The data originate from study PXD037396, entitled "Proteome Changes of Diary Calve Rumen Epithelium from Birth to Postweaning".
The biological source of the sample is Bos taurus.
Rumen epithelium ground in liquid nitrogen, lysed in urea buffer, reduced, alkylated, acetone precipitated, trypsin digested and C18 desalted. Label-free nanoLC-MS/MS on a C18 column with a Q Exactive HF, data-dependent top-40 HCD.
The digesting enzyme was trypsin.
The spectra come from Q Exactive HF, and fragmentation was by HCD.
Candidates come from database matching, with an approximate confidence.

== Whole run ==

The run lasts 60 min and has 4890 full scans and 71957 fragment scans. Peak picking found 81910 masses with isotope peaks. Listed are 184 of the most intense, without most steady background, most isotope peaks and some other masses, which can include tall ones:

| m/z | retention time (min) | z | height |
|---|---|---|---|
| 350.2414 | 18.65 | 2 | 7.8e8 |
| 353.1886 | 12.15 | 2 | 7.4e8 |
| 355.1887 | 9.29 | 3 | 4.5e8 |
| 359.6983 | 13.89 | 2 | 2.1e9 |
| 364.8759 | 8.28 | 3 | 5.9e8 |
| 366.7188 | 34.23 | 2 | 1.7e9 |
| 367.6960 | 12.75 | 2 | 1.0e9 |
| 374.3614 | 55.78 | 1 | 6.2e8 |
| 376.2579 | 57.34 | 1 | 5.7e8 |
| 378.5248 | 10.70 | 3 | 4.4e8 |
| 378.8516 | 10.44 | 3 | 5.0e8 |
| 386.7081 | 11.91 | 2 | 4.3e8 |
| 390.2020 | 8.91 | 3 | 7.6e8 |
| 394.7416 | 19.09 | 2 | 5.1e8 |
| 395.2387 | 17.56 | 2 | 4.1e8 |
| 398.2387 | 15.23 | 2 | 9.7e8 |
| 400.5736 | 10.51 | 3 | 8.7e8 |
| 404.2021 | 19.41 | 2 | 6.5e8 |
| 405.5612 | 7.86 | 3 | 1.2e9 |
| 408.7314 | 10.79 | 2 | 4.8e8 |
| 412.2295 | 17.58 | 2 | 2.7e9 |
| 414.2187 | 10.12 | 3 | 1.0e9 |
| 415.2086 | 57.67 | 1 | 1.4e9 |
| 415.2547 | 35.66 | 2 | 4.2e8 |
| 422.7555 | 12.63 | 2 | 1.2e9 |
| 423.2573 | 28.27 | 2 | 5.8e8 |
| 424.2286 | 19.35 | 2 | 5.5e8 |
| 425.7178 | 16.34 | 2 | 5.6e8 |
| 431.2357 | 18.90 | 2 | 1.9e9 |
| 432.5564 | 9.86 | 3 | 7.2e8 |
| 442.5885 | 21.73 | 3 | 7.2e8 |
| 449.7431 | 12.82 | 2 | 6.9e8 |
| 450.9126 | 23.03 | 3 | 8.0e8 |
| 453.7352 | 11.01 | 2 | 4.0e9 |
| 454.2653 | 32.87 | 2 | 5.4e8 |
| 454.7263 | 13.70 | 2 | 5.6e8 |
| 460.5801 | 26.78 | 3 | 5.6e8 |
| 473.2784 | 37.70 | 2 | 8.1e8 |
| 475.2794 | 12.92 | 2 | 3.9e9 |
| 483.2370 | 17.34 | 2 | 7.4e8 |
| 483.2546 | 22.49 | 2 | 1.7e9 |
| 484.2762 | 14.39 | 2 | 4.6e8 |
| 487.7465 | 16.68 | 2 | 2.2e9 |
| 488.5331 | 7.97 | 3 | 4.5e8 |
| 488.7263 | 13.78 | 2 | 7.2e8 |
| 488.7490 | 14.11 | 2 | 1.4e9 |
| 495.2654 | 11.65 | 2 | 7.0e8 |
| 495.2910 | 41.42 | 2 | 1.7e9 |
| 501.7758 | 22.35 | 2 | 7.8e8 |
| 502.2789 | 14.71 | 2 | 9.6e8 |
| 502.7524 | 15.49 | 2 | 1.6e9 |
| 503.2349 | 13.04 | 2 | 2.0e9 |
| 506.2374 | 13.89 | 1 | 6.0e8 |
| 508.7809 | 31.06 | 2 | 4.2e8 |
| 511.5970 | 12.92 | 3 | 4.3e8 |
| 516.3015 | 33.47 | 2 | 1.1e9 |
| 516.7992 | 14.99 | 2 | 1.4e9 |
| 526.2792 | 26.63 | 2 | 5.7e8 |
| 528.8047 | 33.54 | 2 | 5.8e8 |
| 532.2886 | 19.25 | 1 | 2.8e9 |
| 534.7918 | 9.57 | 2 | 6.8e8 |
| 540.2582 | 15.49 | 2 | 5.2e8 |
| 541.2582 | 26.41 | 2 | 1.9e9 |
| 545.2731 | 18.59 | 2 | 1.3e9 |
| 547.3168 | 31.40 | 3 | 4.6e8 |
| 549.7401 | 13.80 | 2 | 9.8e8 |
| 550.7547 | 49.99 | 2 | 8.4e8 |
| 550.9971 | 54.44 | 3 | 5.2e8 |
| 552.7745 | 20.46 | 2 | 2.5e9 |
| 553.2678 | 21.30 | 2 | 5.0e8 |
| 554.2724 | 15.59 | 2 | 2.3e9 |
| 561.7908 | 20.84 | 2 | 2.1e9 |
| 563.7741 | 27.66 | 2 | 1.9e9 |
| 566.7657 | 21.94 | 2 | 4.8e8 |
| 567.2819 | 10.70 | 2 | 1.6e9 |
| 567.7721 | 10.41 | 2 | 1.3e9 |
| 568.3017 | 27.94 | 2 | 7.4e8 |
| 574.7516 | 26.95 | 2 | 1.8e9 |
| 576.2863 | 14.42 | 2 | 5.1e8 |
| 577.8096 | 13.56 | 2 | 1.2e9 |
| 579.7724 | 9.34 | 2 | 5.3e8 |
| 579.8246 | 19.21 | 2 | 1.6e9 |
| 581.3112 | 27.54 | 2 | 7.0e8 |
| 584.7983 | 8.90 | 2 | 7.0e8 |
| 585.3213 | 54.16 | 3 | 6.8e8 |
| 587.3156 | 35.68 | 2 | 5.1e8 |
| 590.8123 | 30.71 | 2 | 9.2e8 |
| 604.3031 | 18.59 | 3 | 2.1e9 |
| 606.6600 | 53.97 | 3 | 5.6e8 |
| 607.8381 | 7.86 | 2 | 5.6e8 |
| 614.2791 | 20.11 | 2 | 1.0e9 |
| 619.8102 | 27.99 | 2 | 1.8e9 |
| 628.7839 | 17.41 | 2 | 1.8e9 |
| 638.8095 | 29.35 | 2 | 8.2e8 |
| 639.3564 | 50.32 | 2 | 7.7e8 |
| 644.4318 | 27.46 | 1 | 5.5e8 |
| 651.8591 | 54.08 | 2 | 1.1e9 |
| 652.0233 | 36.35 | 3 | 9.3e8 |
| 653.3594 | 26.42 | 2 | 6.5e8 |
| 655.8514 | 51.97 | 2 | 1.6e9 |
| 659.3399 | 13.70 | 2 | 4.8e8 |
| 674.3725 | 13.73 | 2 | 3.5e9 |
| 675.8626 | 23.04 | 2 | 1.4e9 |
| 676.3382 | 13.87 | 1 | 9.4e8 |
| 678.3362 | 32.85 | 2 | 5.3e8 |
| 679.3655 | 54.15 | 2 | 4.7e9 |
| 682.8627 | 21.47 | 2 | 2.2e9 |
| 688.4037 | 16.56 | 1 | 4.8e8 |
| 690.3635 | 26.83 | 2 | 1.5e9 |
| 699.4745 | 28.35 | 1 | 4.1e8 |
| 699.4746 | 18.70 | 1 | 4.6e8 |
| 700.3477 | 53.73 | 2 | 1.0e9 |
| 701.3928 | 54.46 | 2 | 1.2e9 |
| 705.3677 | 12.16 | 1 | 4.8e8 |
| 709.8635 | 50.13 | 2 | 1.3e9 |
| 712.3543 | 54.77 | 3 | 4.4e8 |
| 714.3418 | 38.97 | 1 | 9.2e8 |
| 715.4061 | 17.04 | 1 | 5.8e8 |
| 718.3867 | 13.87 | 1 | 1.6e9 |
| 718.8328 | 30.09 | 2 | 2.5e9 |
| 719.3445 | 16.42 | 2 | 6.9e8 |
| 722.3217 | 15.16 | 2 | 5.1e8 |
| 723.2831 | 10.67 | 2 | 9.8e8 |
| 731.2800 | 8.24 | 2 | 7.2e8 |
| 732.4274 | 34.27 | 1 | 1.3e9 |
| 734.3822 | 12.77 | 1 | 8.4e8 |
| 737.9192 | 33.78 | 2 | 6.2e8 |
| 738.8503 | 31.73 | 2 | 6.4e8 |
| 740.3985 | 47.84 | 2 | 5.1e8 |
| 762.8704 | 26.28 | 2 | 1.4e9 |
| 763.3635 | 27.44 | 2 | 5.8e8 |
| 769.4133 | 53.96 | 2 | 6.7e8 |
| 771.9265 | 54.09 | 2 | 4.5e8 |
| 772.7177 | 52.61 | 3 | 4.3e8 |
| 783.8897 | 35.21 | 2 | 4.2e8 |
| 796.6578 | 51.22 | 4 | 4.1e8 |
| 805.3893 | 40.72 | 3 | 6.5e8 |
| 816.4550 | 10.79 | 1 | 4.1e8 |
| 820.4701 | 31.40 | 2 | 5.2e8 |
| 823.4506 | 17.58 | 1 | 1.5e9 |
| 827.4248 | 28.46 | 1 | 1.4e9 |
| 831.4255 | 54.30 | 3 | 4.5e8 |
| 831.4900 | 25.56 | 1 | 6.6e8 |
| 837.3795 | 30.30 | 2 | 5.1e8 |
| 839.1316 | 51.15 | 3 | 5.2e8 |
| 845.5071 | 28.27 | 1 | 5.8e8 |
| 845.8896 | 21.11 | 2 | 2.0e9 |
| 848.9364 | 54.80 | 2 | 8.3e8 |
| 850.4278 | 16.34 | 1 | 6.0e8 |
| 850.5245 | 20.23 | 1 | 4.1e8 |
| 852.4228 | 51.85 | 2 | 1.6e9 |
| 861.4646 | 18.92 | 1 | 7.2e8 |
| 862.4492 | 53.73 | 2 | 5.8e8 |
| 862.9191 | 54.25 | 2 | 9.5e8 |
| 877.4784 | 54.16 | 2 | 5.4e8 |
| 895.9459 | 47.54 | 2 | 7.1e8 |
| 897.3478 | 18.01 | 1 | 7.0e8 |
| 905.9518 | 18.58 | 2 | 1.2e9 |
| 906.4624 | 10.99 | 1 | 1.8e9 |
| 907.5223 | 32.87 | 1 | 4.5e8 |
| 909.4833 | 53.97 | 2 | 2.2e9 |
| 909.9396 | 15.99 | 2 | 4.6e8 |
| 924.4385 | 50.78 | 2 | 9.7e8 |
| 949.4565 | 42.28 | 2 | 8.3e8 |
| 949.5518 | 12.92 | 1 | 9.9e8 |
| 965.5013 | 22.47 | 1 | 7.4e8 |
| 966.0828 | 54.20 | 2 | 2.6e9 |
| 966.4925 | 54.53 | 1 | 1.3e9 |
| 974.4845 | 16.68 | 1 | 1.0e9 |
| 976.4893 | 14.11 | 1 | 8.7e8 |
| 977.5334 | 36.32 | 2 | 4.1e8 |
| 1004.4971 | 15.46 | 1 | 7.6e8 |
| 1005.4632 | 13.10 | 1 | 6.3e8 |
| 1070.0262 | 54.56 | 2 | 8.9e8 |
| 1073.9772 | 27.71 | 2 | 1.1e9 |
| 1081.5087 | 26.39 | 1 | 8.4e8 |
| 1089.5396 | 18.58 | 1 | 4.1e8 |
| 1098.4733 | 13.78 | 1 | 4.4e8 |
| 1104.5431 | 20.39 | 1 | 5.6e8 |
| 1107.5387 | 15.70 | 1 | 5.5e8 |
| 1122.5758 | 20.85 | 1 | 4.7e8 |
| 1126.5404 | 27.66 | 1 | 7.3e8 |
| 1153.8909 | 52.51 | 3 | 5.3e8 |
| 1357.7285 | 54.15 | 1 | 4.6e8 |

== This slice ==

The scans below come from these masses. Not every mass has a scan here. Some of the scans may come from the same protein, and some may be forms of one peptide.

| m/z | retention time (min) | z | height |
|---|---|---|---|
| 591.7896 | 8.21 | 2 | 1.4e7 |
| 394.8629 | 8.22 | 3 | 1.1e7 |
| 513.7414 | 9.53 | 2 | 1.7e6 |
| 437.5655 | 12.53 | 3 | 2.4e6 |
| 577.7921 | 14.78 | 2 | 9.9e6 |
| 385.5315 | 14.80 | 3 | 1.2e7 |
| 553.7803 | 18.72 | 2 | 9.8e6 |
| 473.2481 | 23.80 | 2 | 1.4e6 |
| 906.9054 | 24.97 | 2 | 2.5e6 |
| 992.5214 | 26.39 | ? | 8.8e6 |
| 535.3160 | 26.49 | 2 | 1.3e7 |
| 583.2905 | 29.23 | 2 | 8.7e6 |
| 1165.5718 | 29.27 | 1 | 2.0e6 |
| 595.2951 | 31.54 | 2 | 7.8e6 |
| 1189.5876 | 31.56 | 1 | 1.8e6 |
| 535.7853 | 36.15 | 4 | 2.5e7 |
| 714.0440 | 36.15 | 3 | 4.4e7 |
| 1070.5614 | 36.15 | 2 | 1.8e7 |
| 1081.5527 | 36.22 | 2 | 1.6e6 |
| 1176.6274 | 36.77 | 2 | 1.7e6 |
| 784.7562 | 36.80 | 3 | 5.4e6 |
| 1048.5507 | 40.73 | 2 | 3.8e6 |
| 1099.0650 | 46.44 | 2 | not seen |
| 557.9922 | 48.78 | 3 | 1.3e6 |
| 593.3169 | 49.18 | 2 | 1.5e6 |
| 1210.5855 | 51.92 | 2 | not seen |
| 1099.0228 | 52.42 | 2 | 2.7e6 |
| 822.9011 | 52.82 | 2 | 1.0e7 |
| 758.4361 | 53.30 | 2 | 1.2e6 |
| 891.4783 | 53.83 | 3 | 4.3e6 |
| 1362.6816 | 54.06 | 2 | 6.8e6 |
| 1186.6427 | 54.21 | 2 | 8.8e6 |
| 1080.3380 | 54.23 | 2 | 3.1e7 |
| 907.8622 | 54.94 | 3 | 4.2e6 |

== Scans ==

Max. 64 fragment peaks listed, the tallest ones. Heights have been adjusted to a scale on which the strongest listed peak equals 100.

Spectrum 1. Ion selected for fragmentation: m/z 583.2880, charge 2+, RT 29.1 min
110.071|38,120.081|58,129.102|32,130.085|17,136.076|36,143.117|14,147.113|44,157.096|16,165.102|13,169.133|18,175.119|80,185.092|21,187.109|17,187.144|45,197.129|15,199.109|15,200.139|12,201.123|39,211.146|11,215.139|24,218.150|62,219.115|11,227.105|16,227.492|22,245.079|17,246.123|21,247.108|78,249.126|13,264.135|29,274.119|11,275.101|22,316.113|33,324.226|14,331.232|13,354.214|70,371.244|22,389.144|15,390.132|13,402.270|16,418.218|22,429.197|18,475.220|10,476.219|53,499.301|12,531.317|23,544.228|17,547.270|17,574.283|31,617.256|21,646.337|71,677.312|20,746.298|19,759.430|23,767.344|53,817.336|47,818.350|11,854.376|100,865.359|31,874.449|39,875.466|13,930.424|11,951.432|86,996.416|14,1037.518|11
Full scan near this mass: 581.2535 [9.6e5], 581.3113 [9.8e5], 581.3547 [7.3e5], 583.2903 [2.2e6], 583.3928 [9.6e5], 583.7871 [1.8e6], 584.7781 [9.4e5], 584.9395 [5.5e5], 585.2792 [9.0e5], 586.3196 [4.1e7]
Best candidate: QYDIDEAIAK
Estimated confidence: very strong
Peak annotations:
129.10 y1-18
130.09 y1-17
136.08 immonium Y
147.11 y1
200.14 y2-18
201.12 y2-17
218.15 y2
264.14 a2
274.12 b2-18
275.10 b2-17
316.11 internal DEA
331.23 y3
389.14 b3-18
390.13 b3-17
402.27 y4
429.20 internal IDEA
531.32 y5
574.28 precursor-18^2+
617.26 b5-18
646.34 y6
746.30 b6-18
759.43 y7
817.34 b7-18
874.45 y8
930.42 b8-18
1037.52 y9

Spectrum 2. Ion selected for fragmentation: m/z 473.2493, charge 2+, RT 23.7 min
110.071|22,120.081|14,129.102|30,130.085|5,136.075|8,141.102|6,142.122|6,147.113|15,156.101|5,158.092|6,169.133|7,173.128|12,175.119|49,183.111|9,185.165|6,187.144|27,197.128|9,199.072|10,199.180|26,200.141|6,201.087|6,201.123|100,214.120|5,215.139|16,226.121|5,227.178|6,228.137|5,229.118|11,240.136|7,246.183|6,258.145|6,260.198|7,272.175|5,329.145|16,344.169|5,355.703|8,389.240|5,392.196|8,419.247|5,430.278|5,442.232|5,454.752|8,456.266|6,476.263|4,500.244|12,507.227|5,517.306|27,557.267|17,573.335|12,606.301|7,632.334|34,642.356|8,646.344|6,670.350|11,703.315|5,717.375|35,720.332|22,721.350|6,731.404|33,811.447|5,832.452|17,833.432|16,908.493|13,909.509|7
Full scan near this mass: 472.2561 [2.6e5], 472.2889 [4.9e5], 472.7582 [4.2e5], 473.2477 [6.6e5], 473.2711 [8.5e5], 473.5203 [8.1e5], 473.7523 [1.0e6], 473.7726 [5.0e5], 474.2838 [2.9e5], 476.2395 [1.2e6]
Best candidate: DIAEQLEK
Estimated confidence: very strong
Peak annotations:
129.10 y1-18
130.09 y1-17
147.11 y1
201.12 a2
229.12 b2
258.15 y2-18
329.15 internal AEQ
389.24 y3
442.23 internal IAEQ
517.31 y4
557.27 b5
646.34 y5
670.35 b6
717.38 y6

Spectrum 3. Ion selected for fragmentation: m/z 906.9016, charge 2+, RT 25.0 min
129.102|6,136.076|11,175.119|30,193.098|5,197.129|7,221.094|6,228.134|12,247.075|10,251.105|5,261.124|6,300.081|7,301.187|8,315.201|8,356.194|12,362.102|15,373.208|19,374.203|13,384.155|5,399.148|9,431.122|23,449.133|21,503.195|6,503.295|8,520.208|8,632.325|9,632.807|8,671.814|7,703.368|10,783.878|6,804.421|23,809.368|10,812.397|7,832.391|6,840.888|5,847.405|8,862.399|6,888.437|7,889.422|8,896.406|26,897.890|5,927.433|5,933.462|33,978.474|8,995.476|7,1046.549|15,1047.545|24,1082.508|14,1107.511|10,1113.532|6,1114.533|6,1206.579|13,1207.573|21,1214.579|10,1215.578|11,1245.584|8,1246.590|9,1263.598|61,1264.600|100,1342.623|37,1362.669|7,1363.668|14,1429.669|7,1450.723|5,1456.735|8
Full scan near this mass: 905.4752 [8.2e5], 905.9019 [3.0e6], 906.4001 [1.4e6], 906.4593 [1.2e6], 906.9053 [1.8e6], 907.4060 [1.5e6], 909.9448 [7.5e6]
Best candidate: GYYSPYSVSGSGSTTGSR
Estimated confidence: very strong
Peak annotations:
136.08 immonium Y
175.12 y1
193.10 a2
221.09 b2
384.16 b3
671.81 y14^2+
809.37 y9
896.41 y10
995.48 y11
1082.51 y12
1342.62 y14
1429.67 y15
Another precursor seems to contribute: MDDSVGC(cam)LETAEEAKR, charge 2, m/z 905.90; its peaks: b2 247.08, b3 362.10, b4 449.13, y4 503.30, y6 703.37, y7 804.42, y8 933.46, y9 1046.55, y10 1206.58, y11 1263.60, y12 1362.67

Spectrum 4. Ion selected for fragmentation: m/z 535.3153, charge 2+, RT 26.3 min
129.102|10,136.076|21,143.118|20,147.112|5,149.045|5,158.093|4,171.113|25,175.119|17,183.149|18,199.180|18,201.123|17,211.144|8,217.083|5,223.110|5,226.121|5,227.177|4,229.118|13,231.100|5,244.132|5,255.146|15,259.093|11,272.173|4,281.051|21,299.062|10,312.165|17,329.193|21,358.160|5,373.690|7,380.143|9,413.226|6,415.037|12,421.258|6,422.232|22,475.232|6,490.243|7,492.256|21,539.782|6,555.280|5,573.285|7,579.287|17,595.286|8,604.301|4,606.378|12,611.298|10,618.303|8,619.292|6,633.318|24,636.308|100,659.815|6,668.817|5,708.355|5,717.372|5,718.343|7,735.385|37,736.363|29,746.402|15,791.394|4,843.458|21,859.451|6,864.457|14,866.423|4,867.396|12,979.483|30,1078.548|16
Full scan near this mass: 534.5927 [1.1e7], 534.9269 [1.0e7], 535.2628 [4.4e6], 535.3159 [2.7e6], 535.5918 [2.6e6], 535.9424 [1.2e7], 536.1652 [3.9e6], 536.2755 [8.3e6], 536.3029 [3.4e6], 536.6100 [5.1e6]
Best candidate: LLPLTDQAAK
Estimated confidence: strong
Peak annotations:
129.10 y1-18
147.11 y1
199.18 a2
201.12 y2-17
227.18 b2
413.23 y8-18^2+
422.23 y8^2+
633.32 y6
746.40 y7
843.46 y8
Another precursor seems to contribute: IDKTDYMVGSYGPR, charge 3, m/z 534.59; its peaks: y1 175.12, b2 229.12, y2 272.17, y3 329.19, y4 492.26, b5 573.29, y5 579.29, y6 636.31, y8 866.42, b7 867.40

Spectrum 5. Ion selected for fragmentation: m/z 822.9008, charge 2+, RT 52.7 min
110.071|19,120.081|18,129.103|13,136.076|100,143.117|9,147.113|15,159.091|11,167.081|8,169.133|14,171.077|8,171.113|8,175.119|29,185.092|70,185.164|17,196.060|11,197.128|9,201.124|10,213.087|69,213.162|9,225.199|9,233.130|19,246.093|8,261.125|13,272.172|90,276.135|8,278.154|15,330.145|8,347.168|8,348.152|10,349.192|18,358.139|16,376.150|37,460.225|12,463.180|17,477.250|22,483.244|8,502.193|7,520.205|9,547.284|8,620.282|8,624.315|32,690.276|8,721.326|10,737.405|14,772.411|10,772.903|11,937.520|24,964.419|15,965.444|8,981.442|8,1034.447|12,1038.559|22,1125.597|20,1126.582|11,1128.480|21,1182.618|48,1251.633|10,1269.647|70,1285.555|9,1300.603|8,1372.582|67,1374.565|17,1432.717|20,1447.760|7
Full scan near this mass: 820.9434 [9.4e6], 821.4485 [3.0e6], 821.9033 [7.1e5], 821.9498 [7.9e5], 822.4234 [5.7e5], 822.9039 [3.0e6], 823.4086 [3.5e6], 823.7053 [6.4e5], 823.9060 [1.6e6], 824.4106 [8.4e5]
Best candidate: DPYSGSTISLFQAMK
Estimated confidence: very strong
Peak annotations:
120.08 immonium F
129.10 y1-18
136.08 immonium Y
147.11 y1
185.09 a2
201.12 internal IS
213.09 b2
261.13 y2-17
276.14 internal FQ
278.15 y2
348.15 a3
349.19 y3
358.14 b3-18
376.15 b3
460.23 y4-17
463.18 b4
477.25 y4
502.19 b5-18
520.21 b5
624.32 y5
690.28 b7-18
737.41 y6
937.52 y8
1038.56 y9
1125.60 y10
1182.62 y11
1251.63 y12-18
1269.65 y12
1432.72 y13

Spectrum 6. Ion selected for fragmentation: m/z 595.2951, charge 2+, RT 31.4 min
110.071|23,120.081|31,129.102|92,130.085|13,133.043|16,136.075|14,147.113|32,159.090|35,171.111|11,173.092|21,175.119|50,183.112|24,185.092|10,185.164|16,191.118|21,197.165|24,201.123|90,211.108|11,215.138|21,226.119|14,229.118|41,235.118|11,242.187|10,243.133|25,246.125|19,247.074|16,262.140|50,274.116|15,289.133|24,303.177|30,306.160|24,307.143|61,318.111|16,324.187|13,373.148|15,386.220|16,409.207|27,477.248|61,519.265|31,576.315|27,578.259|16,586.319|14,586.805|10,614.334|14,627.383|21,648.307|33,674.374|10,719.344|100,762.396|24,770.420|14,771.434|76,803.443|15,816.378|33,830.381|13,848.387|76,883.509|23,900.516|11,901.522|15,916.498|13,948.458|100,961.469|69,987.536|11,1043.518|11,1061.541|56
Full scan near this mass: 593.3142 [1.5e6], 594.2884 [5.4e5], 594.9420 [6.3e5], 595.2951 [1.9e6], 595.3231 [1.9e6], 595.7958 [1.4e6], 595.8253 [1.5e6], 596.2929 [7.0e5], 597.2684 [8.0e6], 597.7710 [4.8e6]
Best candidate: EVLEAESAWR
Estimated confidence: very strong
Peak annotations:
159.09 immonium W
175.12 y1
201.12 a2
211.11 b2-18
229.12 b2
324.19 b3-18
519.27 y4
648.31 y5
719.34 y6
830.38 y7-18
848.39 y7
961.47 y8
1043.52 y9-17
Another precursor seems to contribute: KLGEWVGLC(cam)K, charge 2, m/z 595.32; its peaks: y1 147.11, b2 242.19, y2 307.14, y4 477.25, y5 576.32, y6 762.40, b7 770.42, y8 948.46, y9 1061.54

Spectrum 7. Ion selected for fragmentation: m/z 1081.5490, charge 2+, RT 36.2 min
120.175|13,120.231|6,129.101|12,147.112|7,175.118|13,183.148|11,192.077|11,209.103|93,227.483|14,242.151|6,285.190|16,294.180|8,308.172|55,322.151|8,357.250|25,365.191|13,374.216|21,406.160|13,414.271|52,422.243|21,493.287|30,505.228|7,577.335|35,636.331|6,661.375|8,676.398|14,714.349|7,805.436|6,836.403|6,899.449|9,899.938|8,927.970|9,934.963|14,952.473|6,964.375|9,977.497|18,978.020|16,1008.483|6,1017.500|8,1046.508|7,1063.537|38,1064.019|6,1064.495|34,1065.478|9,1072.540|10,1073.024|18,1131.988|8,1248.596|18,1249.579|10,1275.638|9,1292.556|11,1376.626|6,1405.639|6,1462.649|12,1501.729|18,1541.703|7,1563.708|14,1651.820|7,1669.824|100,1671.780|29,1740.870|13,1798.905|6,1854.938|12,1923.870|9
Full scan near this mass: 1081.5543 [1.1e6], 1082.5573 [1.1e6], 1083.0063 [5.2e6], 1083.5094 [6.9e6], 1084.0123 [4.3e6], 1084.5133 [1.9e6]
Best candidate: AHVGKPAPEFQATAVVDGAFK + a sodium ion in place of a proton (+21.982 Da) (site open)
Estimated confidence: strong
Peak annotations:
129.10 y1-18
147.11 y1
209.10 b2
285.19 internal VGK
294.18 y2
308.17 b3
365.19 b4
422.24 y4
493.29 b5
636.33 y6
661.38 b7
714.35 b14^2+
899.45 b18^2+
927.97 y18^2+
934.96 b19^2+
977.50 y19^2+
1008.48 b20^2+
1072.54 precursor-18^2+
1073.02 precursor-17^2+
1501.73 y14
1651.82 y16-18
1669.82 y16
1740.87 b17
1854.94 y18

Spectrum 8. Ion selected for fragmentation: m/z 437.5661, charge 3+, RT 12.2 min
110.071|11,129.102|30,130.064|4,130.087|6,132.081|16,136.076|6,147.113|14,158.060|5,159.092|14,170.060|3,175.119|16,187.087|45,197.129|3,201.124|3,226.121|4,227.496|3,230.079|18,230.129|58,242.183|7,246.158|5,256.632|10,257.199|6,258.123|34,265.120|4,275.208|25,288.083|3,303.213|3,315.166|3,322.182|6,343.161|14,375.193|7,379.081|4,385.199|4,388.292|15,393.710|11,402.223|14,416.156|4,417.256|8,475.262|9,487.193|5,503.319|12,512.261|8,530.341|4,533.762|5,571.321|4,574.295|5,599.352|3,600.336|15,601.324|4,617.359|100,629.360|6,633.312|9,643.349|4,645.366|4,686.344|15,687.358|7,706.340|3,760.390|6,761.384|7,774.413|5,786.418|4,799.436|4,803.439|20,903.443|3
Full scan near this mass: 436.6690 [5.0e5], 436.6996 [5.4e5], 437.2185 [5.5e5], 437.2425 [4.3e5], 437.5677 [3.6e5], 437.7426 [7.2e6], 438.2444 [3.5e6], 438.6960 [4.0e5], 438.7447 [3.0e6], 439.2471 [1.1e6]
Best candidate: RLTAEDLHEAR
Estimated confidence: strong
Peak annotations:
110.07 immonium H
175.12 y1
246.16 y2
256.63 y4^2+
375.19 y3
512.26 y4
571.32 b5
686.34 b6
799.44 b7

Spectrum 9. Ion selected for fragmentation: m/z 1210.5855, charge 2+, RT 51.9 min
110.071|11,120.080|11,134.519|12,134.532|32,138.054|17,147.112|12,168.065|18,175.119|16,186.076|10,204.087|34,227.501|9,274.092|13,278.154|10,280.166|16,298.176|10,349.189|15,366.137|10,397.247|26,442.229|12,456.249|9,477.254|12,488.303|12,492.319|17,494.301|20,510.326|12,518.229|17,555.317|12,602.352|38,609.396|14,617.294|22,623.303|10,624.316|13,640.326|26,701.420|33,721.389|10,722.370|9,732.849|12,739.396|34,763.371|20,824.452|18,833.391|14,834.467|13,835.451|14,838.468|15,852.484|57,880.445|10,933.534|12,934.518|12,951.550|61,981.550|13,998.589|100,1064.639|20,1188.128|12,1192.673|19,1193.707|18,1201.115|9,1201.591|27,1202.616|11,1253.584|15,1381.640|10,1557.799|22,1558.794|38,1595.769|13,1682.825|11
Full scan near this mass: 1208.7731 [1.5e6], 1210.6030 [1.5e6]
Best candidate: AVTGYRDPYTEQTISLFQAMK selected as M+1
Estimated confidence: moderate
Peak annotations:
120.08 immonium F
147.11 y1
278.15 y2
349.19 y3
477.25 y4
624.32 y5
732.85 b13-18^2+
763.37 b7
833.39 b15-17^2+
1201.12 precursor-18^2+
1201.59 precursor-17^2+
1253.58 b11
1381.64 b12
1595.77 b14
1682.83 b15

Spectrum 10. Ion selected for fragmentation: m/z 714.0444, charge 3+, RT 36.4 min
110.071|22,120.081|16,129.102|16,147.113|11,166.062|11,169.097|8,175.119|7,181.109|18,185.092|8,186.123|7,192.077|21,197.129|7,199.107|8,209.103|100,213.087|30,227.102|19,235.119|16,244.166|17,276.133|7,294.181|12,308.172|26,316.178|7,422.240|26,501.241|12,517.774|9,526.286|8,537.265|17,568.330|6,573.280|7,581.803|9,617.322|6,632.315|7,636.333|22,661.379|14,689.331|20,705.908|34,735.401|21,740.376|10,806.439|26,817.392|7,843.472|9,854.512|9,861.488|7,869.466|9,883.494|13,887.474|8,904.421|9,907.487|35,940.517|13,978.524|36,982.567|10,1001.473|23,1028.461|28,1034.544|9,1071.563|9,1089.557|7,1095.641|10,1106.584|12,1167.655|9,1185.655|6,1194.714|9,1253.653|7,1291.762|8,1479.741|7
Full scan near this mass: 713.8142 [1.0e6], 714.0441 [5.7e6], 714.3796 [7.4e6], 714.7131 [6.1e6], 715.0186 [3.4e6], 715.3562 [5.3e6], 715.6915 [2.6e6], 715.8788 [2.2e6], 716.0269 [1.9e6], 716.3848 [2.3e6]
Relative to scan 7, this peptide measures about 21.97 Da lighter. Shared peaks include scan 7's b2, b3, b7, y1, y2, y4 and y6. Moved by the same mass: that scan's y14 to 1479.74.
Best candidate: AHVGKPAPEFQATAVVDGAFK
Estimated confidence: very strong
Peak annotations:
110.07 immonium H
120.08 immonium F
129.10 y1-18
147.11 y1
169.10 internal PA
181.11 a2
186.12 internal GK
199.11 internal PE-28
209.10 b2
227.10 internal PE
276.13 internal FQ
294.18 y2
308.17 b3
422.24 y4
517.77 b10^2+
537.27 y5
581.80 b11^2+
617.32 b12^2+
636.33 y6
661.38 b7
735.40 y7
740.38 y14^2+
806.44 y8
869.47 b9-18
887.47 b9
907.49 y9
978.52 y10
1034.54 b10
1089.56 y11-17
1106.58 y11
1253.65 y12
1479.74 y14

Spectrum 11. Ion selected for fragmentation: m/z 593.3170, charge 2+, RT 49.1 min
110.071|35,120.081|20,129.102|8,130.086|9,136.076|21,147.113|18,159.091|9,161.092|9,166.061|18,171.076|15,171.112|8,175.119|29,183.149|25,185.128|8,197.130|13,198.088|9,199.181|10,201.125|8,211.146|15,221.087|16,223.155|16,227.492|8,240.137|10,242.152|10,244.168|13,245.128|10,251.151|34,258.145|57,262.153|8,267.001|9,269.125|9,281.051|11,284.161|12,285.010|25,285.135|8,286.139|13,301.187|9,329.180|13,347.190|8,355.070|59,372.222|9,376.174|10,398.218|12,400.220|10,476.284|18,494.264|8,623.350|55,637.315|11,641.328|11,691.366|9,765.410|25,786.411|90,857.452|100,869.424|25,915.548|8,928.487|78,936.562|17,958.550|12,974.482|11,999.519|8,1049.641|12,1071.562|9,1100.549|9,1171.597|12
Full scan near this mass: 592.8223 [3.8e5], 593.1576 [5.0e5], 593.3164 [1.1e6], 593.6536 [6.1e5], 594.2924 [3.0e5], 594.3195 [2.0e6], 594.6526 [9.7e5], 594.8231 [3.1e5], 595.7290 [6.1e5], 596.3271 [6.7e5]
Best candidate: SGLAAYFTLSR
Estimated confidence: very strong
Peak annotations:
120.08 immonium F
136.08 immonium Y
171.11 internal GL
175.12 y1
185.13 internal LA
201.13 internal LS
240.14 b3-18
242.15 internal GLA
245.13 y2-17
258.15 b3
262.15 y2
301.19 a4
329.18 b4
372.22 a5
400.22 b5
476.28 y4
623.35 y5
786.41 y6
857.45 y7
928.49 y8

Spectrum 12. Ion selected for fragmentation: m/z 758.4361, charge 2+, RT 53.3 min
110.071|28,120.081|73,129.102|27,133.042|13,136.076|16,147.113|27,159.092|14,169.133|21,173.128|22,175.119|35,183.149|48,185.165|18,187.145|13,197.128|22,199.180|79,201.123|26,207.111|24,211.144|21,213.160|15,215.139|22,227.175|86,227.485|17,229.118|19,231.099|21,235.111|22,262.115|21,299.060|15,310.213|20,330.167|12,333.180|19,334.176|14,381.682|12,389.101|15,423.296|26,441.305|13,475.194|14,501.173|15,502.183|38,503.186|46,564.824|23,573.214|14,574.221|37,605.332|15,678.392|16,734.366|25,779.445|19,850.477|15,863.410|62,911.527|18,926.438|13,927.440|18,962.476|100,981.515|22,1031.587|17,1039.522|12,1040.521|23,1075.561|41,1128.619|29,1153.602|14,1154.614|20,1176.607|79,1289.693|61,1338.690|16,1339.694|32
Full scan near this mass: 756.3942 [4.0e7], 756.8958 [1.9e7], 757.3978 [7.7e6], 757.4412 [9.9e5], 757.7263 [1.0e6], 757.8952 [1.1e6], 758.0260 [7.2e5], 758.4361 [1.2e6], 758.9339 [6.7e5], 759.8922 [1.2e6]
Best candidate: IIITIVEEVETTR
Estimated confidence: very strong
Peak annotations:
175.12 y1
199.18 a2
227.18 b2
330.17 internal VET
423.30 b4-18
441.31 b4
734.37 y6
863.41 y7
962.48 y8
1075.56 y9
1176.61 y10
1289.69 y11

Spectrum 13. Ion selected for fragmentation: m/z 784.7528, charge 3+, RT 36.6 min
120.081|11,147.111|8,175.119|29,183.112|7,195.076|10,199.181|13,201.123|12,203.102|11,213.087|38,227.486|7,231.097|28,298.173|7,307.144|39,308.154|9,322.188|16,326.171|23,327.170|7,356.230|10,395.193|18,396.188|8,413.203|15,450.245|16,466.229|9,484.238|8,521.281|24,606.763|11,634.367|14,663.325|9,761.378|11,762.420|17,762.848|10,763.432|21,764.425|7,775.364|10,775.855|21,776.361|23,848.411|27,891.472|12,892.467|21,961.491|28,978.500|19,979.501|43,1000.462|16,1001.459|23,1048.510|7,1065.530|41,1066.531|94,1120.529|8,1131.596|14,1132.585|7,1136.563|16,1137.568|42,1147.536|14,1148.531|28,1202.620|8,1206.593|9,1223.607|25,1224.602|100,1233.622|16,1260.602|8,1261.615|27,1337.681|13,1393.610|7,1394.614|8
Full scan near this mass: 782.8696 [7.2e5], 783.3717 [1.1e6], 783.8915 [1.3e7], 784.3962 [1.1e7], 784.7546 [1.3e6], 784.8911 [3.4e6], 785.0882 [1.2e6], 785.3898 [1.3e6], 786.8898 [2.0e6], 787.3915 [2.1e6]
Best candidate: QKVPAQQLQEAGILSTEEVQR
Estimated confidence: strong
Peak annotations:
120.08 b2-18^2+
175.12 y1
356.23 b3
634.37 b6-18
761.38 y6
762.42 b7-18
848.41 y7
961.49 y8
1131.60 y10
1202.62 y11
Another precursor seems to contribute: ETISASSEQLAQFR, charge 2, m/z 783.89; its peaks: b2 231.10, y2 322.19, y3 450.25, y4 521.28, y7 891.47, y8 978.50, y9 1065.53, y10 1136.56, y11 1223.61

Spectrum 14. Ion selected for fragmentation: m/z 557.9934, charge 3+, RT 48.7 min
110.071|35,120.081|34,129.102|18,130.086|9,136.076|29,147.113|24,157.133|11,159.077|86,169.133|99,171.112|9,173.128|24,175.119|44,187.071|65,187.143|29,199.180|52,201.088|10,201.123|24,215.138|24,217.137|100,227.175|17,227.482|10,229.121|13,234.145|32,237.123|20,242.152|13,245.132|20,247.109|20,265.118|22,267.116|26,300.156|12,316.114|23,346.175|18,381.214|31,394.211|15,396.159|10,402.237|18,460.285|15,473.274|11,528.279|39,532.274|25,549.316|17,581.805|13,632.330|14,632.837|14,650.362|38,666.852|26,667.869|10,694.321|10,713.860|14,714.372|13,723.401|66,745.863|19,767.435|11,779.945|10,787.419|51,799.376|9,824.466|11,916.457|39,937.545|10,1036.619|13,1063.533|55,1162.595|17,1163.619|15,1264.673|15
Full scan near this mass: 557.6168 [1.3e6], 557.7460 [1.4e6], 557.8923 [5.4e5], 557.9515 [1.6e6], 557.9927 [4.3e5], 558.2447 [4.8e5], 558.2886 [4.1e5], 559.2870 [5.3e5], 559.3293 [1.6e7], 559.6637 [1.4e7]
Best candidate: IIITIVEEVETTRR
Estimated confidence: strong
Peak annotations:
175.12 y1
199.18 a2
227.18 b2
381.21 y6^2+
666.85 y11^2+
723.40 y12^2+
779.95 y13^2+
Another precursor seems to contribute: IMYTVFEHTFQVR, charge 3, m/z 557.62; its peaks: b2 245.13, y4 549.32, y5 650.36, y6 787.42, y7 916.46, y8 1063.53, y9 1162.60

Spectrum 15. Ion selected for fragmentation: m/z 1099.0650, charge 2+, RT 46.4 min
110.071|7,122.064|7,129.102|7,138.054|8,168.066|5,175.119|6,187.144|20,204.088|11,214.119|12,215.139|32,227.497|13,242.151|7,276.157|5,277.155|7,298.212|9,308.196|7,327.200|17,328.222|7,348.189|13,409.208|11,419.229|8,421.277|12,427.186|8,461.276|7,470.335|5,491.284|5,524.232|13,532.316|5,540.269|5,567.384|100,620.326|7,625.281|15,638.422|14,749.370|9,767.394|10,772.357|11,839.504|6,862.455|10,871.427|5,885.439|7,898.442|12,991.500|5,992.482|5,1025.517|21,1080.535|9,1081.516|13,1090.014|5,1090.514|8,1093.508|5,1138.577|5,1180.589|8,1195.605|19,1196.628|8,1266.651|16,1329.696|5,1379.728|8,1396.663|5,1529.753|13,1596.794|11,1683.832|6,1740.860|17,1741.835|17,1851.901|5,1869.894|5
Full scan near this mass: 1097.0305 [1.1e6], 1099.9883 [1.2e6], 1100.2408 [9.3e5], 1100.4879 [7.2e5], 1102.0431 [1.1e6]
Best candidate: TLLQGSGC(cam)LAGIYLEESKEK selected as M+1
Estimated confidence: very strong
Peak annotations:
129.10 y1-18
187.14 a2
215.14 b2
242.15 internal LAG
276.16 y2
328.22 b3
491.28 y4
620.33 y5
749.37 y6
862.46 y7
991.50 y18^2+
1025.52 y8
1195.61 y10
1266.65 y11
1379.73 y12
1596.79 y14
1683.83 y15
1740.86 y16
1851.90 y17-17

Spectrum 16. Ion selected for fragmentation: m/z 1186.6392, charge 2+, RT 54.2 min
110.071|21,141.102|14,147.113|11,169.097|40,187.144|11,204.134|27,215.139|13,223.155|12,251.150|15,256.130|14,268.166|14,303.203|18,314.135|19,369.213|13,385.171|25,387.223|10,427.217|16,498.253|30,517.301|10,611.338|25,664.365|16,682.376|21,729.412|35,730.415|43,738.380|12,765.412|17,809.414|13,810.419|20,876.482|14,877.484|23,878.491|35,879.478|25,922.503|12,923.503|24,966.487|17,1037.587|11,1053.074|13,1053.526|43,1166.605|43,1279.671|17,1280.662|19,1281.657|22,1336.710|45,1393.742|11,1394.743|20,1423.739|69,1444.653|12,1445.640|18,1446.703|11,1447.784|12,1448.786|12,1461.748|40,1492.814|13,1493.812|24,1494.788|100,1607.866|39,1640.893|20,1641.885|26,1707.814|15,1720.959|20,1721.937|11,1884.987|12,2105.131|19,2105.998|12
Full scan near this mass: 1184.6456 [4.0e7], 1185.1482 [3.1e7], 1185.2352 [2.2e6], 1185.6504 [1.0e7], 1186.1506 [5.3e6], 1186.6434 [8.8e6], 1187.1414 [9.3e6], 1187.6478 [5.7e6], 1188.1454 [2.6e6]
Best candidate: APVPASELLASGILSSSQFEQLK
Estimated confidence: very strong
Peak annotations:
141.10 a2
147.11 y1
169.10 b2
256.13 internal PAS
268.17 b3
385.17 internal PASE
498.25 internal PASEL
517.30 y4
611.34 internal PASELL
664.37 y5
765.41 b8
878.49 b9
966.49 y8
1053.07 y20^2+
1053.53 y9
1166.61 y10
1279.67 y11
1336.71 y12
1423.74 y13
1493.81 b16
1494.79 y14
1607.87 y15
1720.96 y16
2105.13 y20

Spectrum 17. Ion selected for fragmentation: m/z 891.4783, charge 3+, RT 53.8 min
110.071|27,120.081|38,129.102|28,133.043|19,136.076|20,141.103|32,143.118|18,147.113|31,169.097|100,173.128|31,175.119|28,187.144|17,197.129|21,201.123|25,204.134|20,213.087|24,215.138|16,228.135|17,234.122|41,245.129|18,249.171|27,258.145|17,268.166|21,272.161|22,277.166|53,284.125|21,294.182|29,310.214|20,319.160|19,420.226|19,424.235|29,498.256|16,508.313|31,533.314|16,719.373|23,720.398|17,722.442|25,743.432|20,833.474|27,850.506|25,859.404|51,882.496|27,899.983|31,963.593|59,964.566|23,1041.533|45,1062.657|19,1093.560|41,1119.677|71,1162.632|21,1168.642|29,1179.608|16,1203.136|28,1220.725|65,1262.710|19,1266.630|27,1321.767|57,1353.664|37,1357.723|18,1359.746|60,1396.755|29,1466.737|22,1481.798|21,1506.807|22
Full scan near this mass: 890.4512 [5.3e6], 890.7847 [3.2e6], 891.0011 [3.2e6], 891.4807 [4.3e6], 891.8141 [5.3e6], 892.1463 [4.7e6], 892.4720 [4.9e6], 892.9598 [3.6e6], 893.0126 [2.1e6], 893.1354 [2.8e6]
Against scan 16, the neutral mass is about 300.15 Da heavier. Shared peaks include that scan's b2, b3 and y1. Shifted by that mass, divided by the ion's charge: scan 16's y8 to 1266.63 (y11 here), y9 to 1353.66 (y12 here), y10 to 1466.74 (y13 here), y20^2+ to 1203.14 (y23^2+ here).
Best candidate: APVPASELLASGILSSSQFEQLKDGK
Estimated confidence: strong
Peak annotations:
120.08 immonium F
129.10 y1-18
141.10 a2
147.11 y1
169.10 b2
204.13 y2
258.15 internal SGI
268.17 b3
272.16 y5-17^2+
294.18 internal PVP
319.16 y3
498.26 internal PASEL
1168.64 b23-18^2+
1179.61 y10
1203.14 y23^2+
1266.63 y11
1353.66 y12
1466.74 y13

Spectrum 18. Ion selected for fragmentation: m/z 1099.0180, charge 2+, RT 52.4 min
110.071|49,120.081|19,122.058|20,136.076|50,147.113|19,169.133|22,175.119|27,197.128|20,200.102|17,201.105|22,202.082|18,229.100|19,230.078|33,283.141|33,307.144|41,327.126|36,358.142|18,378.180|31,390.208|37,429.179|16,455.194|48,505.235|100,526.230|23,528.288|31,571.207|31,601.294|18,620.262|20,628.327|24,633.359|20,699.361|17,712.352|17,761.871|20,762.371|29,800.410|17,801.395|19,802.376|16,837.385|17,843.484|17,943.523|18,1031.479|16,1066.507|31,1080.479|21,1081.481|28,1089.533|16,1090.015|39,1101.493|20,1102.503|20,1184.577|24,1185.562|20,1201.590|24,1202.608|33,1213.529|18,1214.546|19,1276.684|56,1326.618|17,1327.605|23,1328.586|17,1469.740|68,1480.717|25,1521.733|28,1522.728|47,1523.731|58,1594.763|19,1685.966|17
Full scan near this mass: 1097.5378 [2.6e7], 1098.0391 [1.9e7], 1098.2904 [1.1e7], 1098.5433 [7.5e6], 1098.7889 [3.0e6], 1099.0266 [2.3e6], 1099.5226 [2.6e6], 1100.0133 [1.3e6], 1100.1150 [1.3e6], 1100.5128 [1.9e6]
Best candidate: none found

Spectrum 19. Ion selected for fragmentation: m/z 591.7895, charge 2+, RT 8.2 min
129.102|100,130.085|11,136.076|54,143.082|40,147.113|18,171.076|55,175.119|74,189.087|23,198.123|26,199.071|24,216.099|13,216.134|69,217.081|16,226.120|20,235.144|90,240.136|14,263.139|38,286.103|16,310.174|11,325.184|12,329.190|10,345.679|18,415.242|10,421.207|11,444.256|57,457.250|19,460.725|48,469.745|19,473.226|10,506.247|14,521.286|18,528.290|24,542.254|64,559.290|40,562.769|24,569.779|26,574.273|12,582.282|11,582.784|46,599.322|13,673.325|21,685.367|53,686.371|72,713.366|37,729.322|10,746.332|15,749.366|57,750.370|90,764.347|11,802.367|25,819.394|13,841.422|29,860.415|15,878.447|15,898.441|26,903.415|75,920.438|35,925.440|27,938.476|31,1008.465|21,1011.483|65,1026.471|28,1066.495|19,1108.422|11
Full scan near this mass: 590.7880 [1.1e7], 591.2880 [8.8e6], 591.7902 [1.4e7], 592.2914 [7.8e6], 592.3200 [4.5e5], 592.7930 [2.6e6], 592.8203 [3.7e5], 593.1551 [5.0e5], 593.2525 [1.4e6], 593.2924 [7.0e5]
Best candidate: VYTEEETRR
Estimated confidence: very strong
Peak annotations:
136.08 immonium Y
175.12 y1
235.14 a2
263.14 b2
345.68 y5^2+
415.24 y3-17
460.73 y7^2+
542.25 y8^2+
582.78 precursor-18^2+
673.33 y5-17
802.37 y6-17
819.39 y6
903.42 y7-17
920.44 y7
1008.47 b8

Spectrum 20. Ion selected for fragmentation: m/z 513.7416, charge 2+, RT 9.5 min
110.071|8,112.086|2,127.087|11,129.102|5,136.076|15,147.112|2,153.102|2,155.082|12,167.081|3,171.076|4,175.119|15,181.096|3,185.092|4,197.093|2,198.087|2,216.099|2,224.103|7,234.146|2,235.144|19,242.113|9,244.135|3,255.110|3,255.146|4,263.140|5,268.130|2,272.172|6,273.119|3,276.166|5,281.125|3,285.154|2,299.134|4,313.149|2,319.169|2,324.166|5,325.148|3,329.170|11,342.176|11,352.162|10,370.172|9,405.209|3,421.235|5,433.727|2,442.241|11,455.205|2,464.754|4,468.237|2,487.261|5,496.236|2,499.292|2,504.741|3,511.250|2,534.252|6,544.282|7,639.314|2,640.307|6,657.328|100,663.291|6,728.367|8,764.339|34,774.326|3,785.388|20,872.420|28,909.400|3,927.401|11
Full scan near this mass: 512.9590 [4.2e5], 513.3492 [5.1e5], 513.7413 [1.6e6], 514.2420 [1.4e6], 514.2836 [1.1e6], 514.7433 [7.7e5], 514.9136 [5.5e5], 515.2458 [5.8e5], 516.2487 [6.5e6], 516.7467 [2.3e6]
Against scan 19, the neutral mass is about 156.10 Da lighter. The peaks in common include that scan's b2 and y1. Shifted by that mass: that scan's y6 to 663.29 (y5 here), y7 to 764.34 (y6 here).
Best candidate: VYTEEETR
Estimated confidence: very strong
Peak annotations:
112.09 immonium R-17
136.08 immonium Y
175.12 y1
235.14 a2
263.14 b2
276.17 y2
405.21 y3
455.21 y7-18^2+
504.74 precursor-18^2+
534.25 y4
663.29 y5
764.34 y6
909.40 y7-18
927.40 y7

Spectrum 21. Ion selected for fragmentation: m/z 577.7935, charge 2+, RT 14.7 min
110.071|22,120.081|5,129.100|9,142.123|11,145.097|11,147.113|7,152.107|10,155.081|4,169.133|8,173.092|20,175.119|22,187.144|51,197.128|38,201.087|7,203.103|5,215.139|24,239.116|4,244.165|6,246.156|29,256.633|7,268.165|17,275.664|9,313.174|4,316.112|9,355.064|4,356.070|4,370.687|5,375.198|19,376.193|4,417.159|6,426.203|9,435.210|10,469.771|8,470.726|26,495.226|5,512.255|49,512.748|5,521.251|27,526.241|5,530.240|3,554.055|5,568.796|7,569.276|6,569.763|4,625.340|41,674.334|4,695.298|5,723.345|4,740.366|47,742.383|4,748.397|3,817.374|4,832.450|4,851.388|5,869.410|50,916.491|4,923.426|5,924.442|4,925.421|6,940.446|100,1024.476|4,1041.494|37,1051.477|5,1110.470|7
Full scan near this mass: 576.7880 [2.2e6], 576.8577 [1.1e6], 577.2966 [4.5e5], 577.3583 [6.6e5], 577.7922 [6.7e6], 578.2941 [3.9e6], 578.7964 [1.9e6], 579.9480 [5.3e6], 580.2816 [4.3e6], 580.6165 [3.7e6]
Compared with scan 8, this peptide measures about 156.10 Da lighter. The peaks in common include that scan's y1, y2, y3 and y4. Moved by the same mass: scan 8's b6 to 530.24 (b5 here).
Best candidate: LTAEDLHEAR
Estimated confidence: very strong
Peak annotations:
110.07 immonium H
145.10 internal TA-28
155.08 internal TA-18
173.09 internal TA
175.12 y1
187.14 a2
197.13 b2-18
201.09 internal AE
215.14 b2
246.16 y2
268.17 b3-18
313.17 y5^2+
316.11 internal AED
370.69 y6^2+
375.20 y3
417.16 internal TAED
426.20 y7-18^2+
435.21 y7^2+
470.73 y8^2+
495.23 y4-17
512.26 y4
521.25 y9^2+
530.24 b5
569.28 precursor-17^2+
625.34 y5
723.35 y6-17
740.37 y6
869.41 y7
923.43 y8-17
940.45 y8
1024.48 y9-17
1041.49 y9

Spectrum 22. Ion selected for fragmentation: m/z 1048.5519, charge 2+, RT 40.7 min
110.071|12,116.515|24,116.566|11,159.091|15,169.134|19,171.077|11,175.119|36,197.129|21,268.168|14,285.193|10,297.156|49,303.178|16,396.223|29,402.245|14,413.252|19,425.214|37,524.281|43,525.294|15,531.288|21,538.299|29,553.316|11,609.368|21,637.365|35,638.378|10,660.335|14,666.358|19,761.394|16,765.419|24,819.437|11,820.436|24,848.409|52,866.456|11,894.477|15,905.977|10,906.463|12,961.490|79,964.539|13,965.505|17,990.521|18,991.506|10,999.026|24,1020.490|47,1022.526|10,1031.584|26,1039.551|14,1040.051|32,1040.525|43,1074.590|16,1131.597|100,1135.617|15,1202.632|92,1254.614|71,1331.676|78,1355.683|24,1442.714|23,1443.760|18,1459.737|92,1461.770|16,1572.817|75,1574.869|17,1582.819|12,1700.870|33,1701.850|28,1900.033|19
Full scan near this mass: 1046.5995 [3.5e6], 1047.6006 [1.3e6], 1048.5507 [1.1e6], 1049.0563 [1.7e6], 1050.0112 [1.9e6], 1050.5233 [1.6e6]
Relative to scan 13, this peptide measures about 256.15 Da lighter. Shared peaks include that scan's y1, y7, y8, y10 and y11.
Best candidate: VPAQQLQEAGILSTEEVQR
Estimated confidence: very strong
Peak annotations:
169.13 a2
175.12 y1
197.13 b2
268.17 b3
297.16 internal PAQ
303.18 y2
396.22 b4
402.25 y3
425.21 internal PAQQ
524.28 b5
531.29 y4
538.30 internal PAQQL
609.37 a6
637.37 b6
660.34 y5
666.36 internal PAQQLQ
765.42 b7
848.41 y7
894.48 b8
905.98 y16-18^2+
906.46 y16-17^2+
961.49 y8
965.51 b9
999.03 y18^2+
1022.53 b10
1039.55 precursor-18^2+
1040.05 precursor-17^2+
1074.59 y9
1131.60 y10
1135.62 b11
1202.63 y11
1331.68 y12
1442.71 y13-17
1459.74 y13
1572.82 y14
1700.87 y15

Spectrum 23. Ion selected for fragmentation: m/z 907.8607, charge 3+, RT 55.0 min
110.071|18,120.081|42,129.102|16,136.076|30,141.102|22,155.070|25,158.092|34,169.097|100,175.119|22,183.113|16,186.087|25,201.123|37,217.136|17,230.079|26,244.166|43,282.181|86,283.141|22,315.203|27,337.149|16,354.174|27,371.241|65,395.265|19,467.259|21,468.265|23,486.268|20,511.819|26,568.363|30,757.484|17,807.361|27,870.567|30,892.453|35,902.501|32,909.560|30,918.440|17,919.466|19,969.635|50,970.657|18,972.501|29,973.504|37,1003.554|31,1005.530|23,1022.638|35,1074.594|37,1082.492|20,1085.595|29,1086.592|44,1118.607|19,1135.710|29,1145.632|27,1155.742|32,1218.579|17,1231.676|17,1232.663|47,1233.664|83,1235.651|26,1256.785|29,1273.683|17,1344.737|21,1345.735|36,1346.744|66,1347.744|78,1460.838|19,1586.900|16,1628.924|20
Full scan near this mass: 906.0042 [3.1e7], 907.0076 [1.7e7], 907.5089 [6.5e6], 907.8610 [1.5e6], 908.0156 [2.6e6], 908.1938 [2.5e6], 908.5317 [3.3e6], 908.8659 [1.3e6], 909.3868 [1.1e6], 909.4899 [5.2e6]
Best candidate: GLLRPSTAILLLEAQAATGFLVDPVR
Estimated confidence: strong
Peak annotations:
120.08 immonium F
158.09 y1-17
175.12 y1
371.24 y3
468.27 y4-18
486.27 y4
511.82 b10^2+
568.36 b11^2+
902.50 y8
909.56 b9
1003.55 y9
1022.64 b10
1074.59 y10
1135.71 b11
1145.63 y11
1273.68 y12
1344.74 y13

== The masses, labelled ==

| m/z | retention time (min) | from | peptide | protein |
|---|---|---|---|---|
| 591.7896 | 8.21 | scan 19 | VYTEEETRR | PLEC |
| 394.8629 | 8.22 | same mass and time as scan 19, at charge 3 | VYTEEETRR | PLEC |
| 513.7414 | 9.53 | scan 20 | VYTEEETR | PLEC |
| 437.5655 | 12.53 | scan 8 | RLTAEDLHEAR | PLEC |
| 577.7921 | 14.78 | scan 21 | LTAEDLHEAR | PLEC |
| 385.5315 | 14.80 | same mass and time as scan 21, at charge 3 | LTAEDLHEAR | PLEC |
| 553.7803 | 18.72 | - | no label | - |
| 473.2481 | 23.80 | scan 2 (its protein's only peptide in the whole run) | DIAEQLEK | DPM1 (rests on one peptide) |
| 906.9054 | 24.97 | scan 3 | GYYSPYSVSGSGSTTGSR | PLEC |
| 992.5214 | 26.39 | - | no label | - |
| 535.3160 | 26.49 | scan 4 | LLPLTDQAAK | PLEC |
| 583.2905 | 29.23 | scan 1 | QYDIDEAIAK | PLEC |
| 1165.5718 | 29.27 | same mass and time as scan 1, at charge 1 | QYDIDEAIAK | PLEC |
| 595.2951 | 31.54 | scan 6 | EVLEAESAWR | PLEC |
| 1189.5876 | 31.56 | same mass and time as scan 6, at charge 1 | EVLEAESAWR | PLEC |
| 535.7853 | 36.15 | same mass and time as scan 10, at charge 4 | AHVGKPAPEFQATAVVDGAFK | PRDX2 |
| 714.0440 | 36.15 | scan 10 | AHVGKPAPEFQATAVVDGAFK | PRDX2 |
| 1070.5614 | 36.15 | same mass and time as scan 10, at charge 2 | AHVGKPAPEFQATAVVDGAFK | PRDX2 |
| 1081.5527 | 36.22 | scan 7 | AHVGKPAPEFQATAVVDGAFK and a sodium ion in place of a proton (+21.982 Da), position not fixed by the fragments | PRDX2 |
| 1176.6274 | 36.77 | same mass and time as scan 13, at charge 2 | QKVPAQQLQEAGILSTEEVQR | PLEC |
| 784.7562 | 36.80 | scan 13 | QKVPAQQLQEAGILSTEEVQR | PLEC |
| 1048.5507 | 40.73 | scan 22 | VPAQQLQEAGILSTEEVQR | PLEC |
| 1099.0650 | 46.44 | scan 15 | TLLQGSGC(cam)LAGIYLEESKEK selected as M+1 | PLEC |
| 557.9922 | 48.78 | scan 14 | IIITIVEEVETTRR | PLEC |
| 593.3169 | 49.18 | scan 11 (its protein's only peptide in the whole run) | SGLAAYFTLSR | CMTM6 (rests on one peptide) |
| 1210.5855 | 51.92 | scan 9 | AVTGYRDPYTEQTISLFQAMK selected as M+1 (uncertain) | PLEC, if the peptide is right |
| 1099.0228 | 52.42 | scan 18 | no label | - |
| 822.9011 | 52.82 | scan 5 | DPYSGSTISLFQAMK | PLEC |
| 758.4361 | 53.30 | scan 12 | IIITIVEEVETTR | PLEC |
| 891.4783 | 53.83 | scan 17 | APVPASELLASGILSSSQFEQLKDGK | PLEC |
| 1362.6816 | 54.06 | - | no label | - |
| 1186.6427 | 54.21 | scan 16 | APVPASELLASGILSSSQFEQLK | PLEC |
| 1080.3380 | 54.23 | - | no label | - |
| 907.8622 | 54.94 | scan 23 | GLLRPSTAILLLEAQAATGFLVDPVR | PLEC |

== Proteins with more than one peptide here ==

- Scans 1, 3, 4, 5, 6, 8, 12, 13, 14, 15, 16, 17, 19, 20, 21, 22 and 23: 17 peptides of Plectin (PLEC, A0A3Q1NIP5). These scans cover residues 2662-2682, 2892-2901, 3298-3311, 3321-3346, 3360-3379, 3389-3414, 3449-3463, 3568-3576, 3657-3667, 3686-3695, 4213-4222 and 4484-4501 of its 4558 residues. Scan 9 may belong here too.